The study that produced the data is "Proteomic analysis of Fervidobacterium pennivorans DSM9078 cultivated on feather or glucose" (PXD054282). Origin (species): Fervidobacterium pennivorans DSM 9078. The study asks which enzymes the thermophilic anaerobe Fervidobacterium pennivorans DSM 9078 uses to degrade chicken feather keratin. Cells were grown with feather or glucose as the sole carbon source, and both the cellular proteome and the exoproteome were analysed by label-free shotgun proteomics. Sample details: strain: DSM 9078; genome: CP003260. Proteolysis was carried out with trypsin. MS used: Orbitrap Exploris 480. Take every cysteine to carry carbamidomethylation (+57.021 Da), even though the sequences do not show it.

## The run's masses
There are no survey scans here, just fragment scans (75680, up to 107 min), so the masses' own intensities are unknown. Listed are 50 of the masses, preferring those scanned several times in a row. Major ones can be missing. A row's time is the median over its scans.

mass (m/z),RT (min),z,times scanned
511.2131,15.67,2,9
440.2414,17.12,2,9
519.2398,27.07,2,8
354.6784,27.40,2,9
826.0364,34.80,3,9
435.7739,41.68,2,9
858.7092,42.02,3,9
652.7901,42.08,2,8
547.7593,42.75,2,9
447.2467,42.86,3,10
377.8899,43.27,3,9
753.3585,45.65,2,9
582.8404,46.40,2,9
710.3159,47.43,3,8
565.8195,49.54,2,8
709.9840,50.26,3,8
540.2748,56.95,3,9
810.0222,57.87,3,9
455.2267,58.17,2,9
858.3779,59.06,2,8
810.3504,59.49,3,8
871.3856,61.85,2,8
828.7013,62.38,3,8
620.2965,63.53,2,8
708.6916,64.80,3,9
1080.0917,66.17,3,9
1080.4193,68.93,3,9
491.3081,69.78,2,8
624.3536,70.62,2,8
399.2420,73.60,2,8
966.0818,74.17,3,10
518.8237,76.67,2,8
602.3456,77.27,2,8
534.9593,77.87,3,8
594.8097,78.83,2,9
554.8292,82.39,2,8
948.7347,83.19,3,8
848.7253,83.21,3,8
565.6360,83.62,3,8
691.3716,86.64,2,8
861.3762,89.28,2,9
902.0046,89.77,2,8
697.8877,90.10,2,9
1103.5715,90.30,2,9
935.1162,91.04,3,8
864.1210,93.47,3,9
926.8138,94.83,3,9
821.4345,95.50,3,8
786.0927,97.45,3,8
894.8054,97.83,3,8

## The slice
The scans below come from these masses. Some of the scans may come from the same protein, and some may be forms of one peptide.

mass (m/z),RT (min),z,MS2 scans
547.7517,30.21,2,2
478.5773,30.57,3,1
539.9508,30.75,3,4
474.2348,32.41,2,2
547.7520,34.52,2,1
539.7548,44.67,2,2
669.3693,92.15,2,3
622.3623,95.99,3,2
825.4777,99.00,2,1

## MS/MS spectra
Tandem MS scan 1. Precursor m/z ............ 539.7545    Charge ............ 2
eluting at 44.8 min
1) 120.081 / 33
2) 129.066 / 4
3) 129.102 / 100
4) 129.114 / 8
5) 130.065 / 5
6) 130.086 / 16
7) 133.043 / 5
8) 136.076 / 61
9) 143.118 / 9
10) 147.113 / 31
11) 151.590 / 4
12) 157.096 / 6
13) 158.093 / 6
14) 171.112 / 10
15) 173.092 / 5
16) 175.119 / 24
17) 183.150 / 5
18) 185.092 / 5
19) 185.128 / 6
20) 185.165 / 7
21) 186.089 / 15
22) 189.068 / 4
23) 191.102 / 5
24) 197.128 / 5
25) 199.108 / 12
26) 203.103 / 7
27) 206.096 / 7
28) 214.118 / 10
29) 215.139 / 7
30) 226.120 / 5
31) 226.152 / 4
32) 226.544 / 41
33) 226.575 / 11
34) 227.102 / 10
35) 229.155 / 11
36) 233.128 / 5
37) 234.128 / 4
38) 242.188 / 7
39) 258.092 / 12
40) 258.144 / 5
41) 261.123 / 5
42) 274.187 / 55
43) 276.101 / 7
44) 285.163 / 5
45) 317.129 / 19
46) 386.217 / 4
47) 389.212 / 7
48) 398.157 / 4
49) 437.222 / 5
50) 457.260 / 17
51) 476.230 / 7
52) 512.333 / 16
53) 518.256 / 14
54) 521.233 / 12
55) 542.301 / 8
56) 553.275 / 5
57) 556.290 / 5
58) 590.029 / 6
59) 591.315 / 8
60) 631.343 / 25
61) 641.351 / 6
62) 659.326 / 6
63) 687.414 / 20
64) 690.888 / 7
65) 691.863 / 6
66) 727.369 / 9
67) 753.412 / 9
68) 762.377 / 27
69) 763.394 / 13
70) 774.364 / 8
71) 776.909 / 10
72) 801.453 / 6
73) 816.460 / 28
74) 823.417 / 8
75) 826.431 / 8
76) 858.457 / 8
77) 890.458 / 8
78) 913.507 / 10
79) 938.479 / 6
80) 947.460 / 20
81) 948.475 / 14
Peak annotations: 129.114 is R immonium, 158.093 is y1-NH3, 175.119 is y1, 189.068 is b2, 274.187 is y2, 317.129 is b3, 389.212 is y3, 518.256 is y4, 631.343 is y5, 762.377 is y6, 947.460 is y8
Peptide call: MGQMLEDVR, probability 0.99

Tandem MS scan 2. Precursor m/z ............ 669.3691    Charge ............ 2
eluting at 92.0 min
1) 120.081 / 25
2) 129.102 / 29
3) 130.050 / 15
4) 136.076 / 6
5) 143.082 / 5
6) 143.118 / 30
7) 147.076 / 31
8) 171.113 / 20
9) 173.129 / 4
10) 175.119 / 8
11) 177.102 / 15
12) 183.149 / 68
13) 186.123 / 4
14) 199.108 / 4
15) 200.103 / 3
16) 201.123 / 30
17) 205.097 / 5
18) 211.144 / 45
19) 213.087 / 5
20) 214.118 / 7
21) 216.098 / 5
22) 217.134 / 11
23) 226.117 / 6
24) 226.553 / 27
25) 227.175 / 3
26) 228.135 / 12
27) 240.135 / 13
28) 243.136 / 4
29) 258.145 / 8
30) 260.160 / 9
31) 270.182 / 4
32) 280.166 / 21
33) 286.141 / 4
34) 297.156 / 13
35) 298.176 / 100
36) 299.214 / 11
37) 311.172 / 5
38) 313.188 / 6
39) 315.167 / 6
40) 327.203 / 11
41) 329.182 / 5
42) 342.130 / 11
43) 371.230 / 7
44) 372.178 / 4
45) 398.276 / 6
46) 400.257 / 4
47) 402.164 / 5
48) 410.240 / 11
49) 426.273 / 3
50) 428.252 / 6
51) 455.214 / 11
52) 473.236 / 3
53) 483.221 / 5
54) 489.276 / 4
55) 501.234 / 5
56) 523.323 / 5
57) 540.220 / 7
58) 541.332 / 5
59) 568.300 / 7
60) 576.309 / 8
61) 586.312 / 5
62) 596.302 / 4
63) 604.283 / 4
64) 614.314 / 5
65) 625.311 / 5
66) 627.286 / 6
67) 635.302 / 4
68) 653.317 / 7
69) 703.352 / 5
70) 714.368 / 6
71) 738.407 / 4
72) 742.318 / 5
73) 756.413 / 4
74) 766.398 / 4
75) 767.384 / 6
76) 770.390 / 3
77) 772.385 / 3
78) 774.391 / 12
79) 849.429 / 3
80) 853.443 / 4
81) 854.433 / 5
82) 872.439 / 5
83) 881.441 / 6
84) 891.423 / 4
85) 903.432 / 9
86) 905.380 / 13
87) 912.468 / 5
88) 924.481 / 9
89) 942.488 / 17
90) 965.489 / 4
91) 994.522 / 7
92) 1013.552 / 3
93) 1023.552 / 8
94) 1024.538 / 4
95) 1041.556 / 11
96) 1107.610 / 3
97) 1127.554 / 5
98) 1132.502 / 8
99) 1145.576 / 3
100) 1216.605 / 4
Peak annotations: 130.050 is y1-NH3, 143.118 is a2, 147.076 is y1, 171.113 is b2, 228.135 is b3, 243.136 is y2-NH3, 260.160 is y2, 327.203 is b4, 398.276 is a5, 426.273 is b5, 523.323 is b6, 714.368 is y6, 912.468 is y8, 965.489 is b10
Peptide call: LGGVVPTPDEILQ, probability 0.99

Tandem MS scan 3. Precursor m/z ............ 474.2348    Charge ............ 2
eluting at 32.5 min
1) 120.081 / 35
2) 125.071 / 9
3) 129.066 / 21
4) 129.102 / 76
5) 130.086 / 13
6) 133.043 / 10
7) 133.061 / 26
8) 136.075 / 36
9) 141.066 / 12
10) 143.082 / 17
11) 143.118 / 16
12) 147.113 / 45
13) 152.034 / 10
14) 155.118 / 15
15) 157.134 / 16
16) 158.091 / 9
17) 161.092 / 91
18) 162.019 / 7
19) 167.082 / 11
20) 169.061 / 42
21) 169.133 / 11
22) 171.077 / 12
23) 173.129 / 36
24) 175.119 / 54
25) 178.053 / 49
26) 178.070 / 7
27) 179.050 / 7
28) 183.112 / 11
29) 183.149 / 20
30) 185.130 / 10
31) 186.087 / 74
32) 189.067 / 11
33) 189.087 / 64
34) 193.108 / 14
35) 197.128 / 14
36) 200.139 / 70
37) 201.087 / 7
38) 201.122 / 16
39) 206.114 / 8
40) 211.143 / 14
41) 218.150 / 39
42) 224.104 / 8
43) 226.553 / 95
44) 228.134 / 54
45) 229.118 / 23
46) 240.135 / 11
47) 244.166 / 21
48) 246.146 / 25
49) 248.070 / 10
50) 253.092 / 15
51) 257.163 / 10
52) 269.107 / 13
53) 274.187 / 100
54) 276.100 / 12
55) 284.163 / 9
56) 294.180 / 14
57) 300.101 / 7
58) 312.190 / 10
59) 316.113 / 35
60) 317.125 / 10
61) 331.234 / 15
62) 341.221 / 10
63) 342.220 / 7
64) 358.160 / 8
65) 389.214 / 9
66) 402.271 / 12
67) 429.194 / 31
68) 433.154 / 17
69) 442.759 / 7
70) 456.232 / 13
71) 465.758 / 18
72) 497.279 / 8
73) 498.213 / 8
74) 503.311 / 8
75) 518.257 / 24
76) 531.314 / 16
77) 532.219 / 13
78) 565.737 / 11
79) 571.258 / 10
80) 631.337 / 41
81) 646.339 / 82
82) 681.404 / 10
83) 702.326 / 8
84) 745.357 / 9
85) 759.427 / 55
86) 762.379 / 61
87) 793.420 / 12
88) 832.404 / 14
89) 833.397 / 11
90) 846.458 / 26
Compared with scan 1, this peptide measures about 131.04 Da lighter. Shared peaks include scan 1's y1, y2, y3, y4, y5 and y6. Moved by the same mass: that scan's b3 to 186.087 (b2 here).
Peak annotations: 158.091 is a2, 169.061 is b2-NH3, 175.119 is y1, 186.087 is b2, 257.163 is y2-NH3, 274.187 is y2, 300.101 is b3-NH3, 317.125 is b3, 358.160 is internal-LED, 389.214 is y3, 518.257 is y4, 631.337 is y5, 745.357 is y6-NH3, 762.379 is y6
Peptide call: GQMLEDVR, probability 0.99

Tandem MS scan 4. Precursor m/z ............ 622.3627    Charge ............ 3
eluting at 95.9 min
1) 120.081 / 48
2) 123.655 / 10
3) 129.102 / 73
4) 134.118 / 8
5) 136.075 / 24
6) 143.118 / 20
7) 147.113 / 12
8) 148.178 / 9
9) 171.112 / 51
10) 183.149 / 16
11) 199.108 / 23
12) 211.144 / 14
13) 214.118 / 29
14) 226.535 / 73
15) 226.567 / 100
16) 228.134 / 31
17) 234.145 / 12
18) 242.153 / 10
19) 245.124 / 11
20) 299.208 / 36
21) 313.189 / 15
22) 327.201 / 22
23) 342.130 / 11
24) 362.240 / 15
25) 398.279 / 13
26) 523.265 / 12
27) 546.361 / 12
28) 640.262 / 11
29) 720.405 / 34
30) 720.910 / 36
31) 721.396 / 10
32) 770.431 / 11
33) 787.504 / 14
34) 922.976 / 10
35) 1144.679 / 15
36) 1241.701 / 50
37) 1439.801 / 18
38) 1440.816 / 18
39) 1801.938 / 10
Against scan 2, this peptide measures about 527.34 Da heavier. Recurring here: that scan's b2, b3 and b4. Moved by the same mass: that scan's y2 to 787.504 (y7 here), y6 to 1241.701 (y11 here), y8 to 1439.801 (y13 here).
Peak annotations: 129.102 is y1-H2O, 143.118 is a2, 147.113 is y1, 171.112 is b2, 214.118 is internal-GGV, 228.134 is b3, 234.145 is y2, 299.208 is a4, 313.189 is internal-LQA, 327.201 is b4, 342.130 is internal-PDE, 362.240 is y3, 546.361 is y5, 720.405 is y13(2+), 720.910 is y13(2+) M+1, 787.504 is y7, 1241.701 is y11, 1439.801 is y13, 1440.816 is y13 M+1
Peptide call: LGGVVPTPDEILQALKSK, probability 0.99

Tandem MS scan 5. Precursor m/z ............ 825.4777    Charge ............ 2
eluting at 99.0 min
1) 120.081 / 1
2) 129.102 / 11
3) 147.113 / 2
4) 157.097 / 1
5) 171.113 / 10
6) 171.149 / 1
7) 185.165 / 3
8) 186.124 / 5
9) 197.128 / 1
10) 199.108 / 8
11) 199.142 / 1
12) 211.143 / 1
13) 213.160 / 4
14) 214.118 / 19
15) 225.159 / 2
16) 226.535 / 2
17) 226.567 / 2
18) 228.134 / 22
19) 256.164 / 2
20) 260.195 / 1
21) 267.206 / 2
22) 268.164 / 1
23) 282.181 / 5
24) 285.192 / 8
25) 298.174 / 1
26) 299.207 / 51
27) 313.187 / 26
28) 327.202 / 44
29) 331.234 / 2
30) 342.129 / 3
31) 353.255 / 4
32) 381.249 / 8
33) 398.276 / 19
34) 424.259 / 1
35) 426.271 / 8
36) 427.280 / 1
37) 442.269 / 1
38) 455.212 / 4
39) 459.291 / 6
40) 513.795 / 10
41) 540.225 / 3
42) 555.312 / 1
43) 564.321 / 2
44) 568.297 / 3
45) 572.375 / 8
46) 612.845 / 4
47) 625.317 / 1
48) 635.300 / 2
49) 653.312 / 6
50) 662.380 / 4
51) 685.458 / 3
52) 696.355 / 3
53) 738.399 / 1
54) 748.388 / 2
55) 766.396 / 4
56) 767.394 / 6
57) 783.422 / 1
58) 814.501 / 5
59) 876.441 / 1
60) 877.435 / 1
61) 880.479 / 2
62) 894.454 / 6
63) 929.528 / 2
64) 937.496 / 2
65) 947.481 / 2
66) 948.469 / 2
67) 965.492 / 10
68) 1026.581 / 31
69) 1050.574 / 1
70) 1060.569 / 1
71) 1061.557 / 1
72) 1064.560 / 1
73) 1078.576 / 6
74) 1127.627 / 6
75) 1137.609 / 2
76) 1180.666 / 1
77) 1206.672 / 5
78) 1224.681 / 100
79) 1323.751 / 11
Against scan 4, this peptide measures about 215.13 Da lighter. Shared peaks include scan 4's b2, b3, b4 and y1. Shifted by that mass, divided by the ion's charge: that scan's y5 to 331.234 (y3 here), y7 to 572.375 (y5 here), y11 to 1026.581 (y9 here), y13 to 1224.681 (y11 here), y13(2+) to 612.845 (y11(2+) here).
Peak annotations: 129.102 is y1-H2O, 147.113 is y1, 157.097 is internal-GV, 171.113 is b2, 171.149 is internal-VV-CO, 197.128 is internal-VP, 199.108 is internal-PT, 199.142 is internal-VV, 214.118 is internal-GGV, 228.134 is b3, 256.164 is internal-GVV, 260.195 is y2, 298.174 is internal-VPT, 299.207 is a4, 313.187 is internal-LQA, 327.202 is b4, 331.234 is y3, 342.129 is internal-PDE, 398.276 is a5, 426.271 is b5, 442.269 is y4-NH3, 455.212 is internal-PDEI, 459.291 is y4, 513.795 is y9(2+), 540.225 is internal-PTPDE, 555.312 is y10-H2O(2+), 564.321 is y10(2+), 568.297 is internal-PDEIL, 572.375 is y5, 612.845 is y11(2+), 653.312 is internal-PTPDEI, 662.380 is y12(2+), 685.458 is y6, 696.355 is internal-PDEILQ, 814.501 is y7, 929.528 is y8, 937.496 is a10, 947.481 is b10-H2O, 965.492 is b10, 1026.581 is y9, 1060.569 is b11-H2O, 1078.576 is b11, 1127.627 is y10, 1206.672 is y11-H2O, 1224.681 is y11, 1323.751 is y12
Peptide call: LGGVVPTPDEILQALK, probability 0.99

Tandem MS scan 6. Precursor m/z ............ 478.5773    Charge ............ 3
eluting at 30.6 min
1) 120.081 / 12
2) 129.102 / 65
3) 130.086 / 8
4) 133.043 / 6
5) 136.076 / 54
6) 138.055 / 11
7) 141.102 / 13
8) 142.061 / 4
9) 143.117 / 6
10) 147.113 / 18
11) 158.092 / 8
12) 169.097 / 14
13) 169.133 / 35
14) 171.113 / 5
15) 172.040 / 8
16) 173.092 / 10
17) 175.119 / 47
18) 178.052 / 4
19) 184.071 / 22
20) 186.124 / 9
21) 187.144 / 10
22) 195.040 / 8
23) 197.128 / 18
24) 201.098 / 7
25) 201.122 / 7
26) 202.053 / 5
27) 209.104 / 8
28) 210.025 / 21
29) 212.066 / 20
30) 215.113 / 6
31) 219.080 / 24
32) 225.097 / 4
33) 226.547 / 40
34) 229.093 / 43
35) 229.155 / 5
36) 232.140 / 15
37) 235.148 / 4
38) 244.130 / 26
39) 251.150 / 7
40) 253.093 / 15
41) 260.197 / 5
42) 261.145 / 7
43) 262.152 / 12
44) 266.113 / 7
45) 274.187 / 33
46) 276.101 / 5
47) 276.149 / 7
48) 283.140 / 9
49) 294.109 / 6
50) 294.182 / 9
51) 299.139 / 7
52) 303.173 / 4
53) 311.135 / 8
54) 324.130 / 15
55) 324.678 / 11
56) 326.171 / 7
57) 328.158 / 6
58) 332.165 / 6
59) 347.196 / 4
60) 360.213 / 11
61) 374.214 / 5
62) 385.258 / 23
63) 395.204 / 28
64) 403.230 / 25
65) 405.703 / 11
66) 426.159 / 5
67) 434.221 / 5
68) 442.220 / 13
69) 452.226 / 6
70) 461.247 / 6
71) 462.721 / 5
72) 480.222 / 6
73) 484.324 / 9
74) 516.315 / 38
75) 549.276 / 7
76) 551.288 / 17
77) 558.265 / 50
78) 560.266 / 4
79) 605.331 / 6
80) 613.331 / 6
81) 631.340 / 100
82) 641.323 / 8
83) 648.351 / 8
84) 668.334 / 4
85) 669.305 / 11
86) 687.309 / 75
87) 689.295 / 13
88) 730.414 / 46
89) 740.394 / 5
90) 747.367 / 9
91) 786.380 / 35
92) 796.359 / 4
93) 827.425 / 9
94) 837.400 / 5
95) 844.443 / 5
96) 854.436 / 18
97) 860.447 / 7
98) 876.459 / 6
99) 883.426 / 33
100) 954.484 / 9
Peak annotations: 136.076 is Y immonium, 158.092 is y1-NH3, 175.119 is y1, 215.113 is y2-NH3, 232.140 is y2, 276.149 is b5(2+), 324.130 is internal-DHA, 324.678 is b6(2+), 326.171 is b3-NH3, 374.214 is b7(2+), 395.204 is y3, 442.220 is y7(2+), 452.226 is internal-KDHA, 551.288 is b5, 558.265 is y4, 648.351 is b6, 669.305 is y5-H2O, 687.309 is y5, 786.380 is y6, 876.459 is b8, 883.426 is y7, 954.484 is y8
Peptide call: VKDHAPVEYYGR, probability 0.98

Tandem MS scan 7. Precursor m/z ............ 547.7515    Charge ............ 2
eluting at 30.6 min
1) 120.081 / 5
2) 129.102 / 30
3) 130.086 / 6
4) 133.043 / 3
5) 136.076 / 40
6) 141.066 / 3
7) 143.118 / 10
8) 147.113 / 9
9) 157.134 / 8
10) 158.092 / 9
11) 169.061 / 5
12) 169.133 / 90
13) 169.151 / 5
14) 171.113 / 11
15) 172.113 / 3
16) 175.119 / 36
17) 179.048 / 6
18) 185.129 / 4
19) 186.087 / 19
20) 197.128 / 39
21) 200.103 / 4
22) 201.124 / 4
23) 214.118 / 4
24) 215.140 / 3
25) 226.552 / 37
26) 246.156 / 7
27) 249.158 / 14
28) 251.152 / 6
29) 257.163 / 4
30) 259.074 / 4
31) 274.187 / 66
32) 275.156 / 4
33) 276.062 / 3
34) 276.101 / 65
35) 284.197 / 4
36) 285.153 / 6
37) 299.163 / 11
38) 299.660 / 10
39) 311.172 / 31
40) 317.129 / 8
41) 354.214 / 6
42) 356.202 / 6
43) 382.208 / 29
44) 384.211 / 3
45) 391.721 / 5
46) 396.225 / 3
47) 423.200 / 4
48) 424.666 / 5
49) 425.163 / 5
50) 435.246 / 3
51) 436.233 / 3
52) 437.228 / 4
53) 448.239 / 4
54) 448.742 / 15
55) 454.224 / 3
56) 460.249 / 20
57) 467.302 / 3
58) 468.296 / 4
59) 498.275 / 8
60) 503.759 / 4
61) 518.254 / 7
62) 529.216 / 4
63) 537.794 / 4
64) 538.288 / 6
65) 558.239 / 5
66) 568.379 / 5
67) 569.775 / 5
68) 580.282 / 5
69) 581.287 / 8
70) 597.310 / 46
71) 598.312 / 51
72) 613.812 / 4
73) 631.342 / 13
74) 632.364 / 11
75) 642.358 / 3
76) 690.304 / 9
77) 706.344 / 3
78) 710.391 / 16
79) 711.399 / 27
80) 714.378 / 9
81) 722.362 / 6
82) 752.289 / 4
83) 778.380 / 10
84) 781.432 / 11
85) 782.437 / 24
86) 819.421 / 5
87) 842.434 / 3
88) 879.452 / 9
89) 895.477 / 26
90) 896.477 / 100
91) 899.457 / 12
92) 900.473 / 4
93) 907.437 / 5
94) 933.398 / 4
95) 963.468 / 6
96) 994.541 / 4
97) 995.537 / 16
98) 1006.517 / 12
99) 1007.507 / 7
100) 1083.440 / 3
Relative to scan 1, this peptide measures about 15.99 Da heavier. Shared peaks include that scan's b3, y1, y2, y4 and y5. Shifted by that mass: scan 1's y6 to 778.380, y8 to 963.468.
Peak annotations: 158.092 is y1-NH3, 175.119 is y1, 257.163 is y2-NH3, 274.187 is y2, 317.129 is b3, 518.254 is y4, 631.342 is y5, 714.378 is y6-CH4SO, 778.380 is y6, 842.434 is y7-CH4SO, 899.457 is y8-CH4SO, 963.468 is y8
Peptide call: MGQM[Oxidation]LEDVR, probability 0.80 or other, probability 0.20

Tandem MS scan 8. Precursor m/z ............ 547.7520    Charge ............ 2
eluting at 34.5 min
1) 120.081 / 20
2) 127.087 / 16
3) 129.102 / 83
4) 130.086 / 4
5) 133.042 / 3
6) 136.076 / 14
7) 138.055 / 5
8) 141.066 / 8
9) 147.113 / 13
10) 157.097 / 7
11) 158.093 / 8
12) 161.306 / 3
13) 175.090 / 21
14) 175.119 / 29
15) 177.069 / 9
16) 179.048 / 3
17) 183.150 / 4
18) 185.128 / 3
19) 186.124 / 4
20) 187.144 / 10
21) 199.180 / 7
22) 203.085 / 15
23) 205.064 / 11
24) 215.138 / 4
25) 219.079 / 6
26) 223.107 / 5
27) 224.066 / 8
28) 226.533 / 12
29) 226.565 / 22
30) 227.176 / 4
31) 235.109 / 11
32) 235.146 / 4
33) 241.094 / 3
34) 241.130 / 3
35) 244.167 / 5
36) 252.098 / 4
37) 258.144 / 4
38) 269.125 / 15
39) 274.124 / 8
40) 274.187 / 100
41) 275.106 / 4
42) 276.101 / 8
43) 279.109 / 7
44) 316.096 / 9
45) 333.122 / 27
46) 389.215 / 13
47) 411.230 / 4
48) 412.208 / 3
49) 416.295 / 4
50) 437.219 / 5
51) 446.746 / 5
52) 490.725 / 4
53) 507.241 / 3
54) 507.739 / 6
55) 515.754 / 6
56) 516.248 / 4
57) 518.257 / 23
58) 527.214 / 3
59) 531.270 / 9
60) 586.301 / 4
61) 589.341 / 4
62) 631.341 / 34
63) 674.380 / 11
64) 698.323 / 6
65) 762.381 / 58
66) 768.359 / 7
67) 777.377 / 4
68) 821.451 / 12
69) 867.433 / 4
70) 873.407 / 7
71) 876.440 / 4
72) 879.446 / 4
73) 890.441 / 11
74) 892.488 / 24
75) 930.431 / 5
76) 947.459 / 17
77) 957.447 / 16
Relative to scan 1, the neutral mass is about 15.99 Da heavier. The peaks in common include scan 1's y1, y2, y3, y4, y5, y6 and y8. Shifted by that mass: that scan's b2 to 205.064, b3 to 333.122.
Peak annotations: 141.066 is b2-CH4SO, 158.093 is y1-NH3, 175.119 is y1, 177.069 is a2, 205.064 is b2, 269.125 is b3-CH4SO, 274.187 is y2, 316.096 is b3-NH3, 333.122 is b3, 389.215 is y3, 515.754 is parent-CH4SO(2+), 518.257 is y4, 631.341 is y5, 762.381 is y6, 873.407 is y7-NH3, 890.441 is y7, 930.431 is y8-NH3, 947.459 is y8
Peptide call: M[Oxidation]GQMLEDVR, probability 0.99

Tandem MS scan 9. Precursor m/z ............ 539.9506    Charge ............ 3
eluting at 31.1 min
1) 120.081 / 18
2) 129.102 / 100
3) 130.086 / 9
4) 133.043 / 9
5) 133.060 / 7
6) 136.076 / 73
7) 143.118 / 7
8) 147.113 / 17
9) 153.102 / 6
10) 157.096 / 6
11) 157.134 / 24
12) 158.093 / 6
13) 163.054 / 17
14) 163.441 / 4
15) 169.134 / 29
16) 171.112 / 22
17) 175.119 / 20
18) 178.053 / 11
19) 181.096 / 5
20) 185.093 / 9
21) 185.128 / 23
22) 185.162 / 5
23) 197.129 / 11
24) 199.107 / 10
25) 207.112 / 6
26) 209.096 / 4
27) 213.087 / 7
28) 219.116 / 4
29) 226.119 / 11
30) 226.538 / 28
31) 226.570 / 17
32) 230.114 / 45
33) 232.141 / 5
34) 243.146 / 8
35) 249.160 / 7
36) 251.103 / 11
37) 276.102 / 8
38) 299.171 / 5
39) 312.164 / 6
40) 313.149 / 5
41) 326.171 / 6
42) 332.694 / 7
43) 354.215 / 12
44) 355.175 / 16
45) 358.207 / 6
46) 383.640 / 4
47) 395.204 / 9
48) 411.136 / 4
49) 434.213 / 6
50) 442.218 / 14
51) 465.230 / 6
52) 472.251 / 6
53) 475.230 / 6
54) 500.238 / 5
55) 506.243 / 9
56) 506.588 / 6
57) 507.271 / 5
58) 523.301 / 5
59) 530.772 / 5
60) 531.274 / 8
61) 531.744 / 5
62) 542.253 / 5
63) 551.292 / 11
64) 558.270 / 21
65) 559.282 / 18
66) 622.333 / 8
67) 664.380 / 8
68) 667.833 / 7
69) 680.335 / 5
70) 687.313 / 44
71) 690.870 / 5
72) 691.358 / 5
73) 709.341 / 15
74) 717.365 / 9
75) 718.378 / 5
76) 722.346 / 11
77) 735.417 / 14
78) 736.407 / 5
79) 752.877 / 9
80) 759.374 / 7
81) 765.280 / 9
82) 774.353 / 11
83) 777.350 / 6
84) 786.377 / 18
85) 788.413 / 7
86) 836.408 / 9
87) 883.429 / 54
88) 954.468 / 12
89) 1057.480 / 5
Compared with scan 6, this peptide measures about 184.12 Da heavier. The peaks in common include scan 6's y2, y3, y4, y5, y6, y7, y7(2+) and y8. Shifted by that mass: scan 6's b5 to 735.417 (b7 here).
Peak annotations: 136.076 is Y immonium, 157.134 is a2, 158.093 is y1-NH3, 175.119 is y1, 185.128 is b2, 232.141 is y2, 326.171 is internal-PVE, 332.694 is b6(2+), 395.204 is y3, 442.218 is y7(2+), 558.270 is y4, 664.380 is b6, 667.833 is y11(2+), 687.313 is y5, 717.365 is y12(2+), 735.417 is b7, 752.877 is y13(2+), 786.377 is y6, 883.429 is y7, 954.468 is y8
Peptide call: LAVKDHAPVEYYGR, probability 0.99

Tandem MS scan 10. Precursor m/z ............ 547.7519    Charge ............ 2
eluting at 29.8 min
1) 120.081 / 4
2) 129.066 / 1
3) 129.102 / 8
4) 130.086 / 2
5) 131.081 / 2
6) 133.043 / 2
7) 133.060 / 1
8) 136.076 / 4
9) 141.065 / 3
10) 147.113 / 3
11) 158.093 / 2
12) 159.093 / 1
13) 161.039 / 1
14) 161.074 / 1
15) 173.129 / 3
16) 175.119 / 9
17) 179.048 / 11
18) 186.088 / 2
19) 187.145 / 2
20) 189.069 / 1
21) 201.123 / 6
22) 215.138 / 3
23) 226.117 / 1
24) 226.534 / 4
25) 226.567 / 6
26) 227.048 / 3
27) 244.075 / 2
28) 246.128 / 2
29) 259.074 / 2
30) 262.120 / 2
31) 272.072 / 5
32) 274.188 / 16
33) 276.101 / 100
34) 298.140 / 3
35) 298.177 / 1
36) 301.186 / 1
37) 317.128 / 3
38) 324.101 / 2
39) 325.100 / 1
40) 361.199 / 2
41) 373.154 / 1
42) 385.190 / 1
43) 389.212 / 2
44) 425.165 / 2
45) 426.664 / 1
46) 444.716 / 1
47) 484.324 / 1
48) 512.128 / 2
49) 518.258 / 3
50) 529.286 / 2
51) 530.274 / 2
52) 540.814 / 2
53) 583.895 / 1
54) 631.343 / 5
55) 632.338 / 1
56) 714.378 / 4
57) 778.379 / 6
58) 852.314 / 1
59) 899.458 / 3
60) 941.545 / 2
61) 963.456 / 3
Same precursor as scan 8, but 5 min earlier. A modification may sit on another residue here, which would move the fragments between the two sites. Shared peaks include scan 8's y1, y2, y3, y4 and y5.
Peak annotations: 158.093 is y1-NH3, 161.074 is a2, 175.119 is y1, 189.069 is b2, 274.188 is y2, 317.128 is b3, 389.212 is y3, 444.716 is y7-H2O(2+), 518.258 is y4, 631.343 is y5, 714.378 is y6-CH4SO, 778.379 is y6, 899.458 is y8-CH4SO, 963.456 is y8
Peptide call: MGQM[Oxidation]LEDVR, probability 0.99

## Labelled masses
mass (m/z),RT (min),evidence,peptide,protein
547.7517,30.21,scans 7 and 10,MGQM[Oxidation]LEDVR,"2-oxoacid:ferredoxin oxidoreductase, alpha subunit (H9UAE7)"
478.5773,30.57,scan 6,VKDHAPVEYYGR,"2-oxoacid:ferredoxin oxidoreductase, alpha subunit (H9UAE7)"
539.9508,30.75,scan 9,LAVKDHAPVEYYGR,"2-oxoacid:ferredoxin oxidoreductase, alpha subunit (H9UAE7)"
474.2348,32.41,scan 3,GQMLEDVR,"2-oxoacid:ferredoxin oxidoreductase, alpha subunit (H9UAE7)"
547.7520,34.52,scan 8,M[Oxidation]GQMLEDVR,"2-oxoacid:ferredoxin oxidoreductase, alpha subunit (H9UAE7)"
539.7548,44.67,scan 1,MGQMLEDVR,"2-oxoacid:ferredoxin oxidoreductase, alpha subunit (H9UAE7)"
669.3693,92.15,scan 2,LGGVVPTPDEILQ,"2-oxoacid:ferredoxin oxidoreductase, alpha subunit (H9UAE7)"
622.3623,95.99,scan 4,LGGVVPTPDEILQALKSK,"2-oxoacid:ferredoxin oxidoreductase, alpha subunit (H9UAE7)"
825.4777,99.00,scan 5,LGGVVPTPDEILQALK,"2-oxoacid:ferredoxin oxidoreductase, alpha subunit (H9UAE7)"

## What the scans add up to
- Scans 1, 2, 3, 4, 5, 6, 8, 9 and 10: 7 peptides of 2-oxoacid:ferredoxin oxidoreductase, alpha subunit (Ferpe_0349, H9UAE7). These scans cover residues 310-350 of its 353 residues. Scan 7 may belong here too.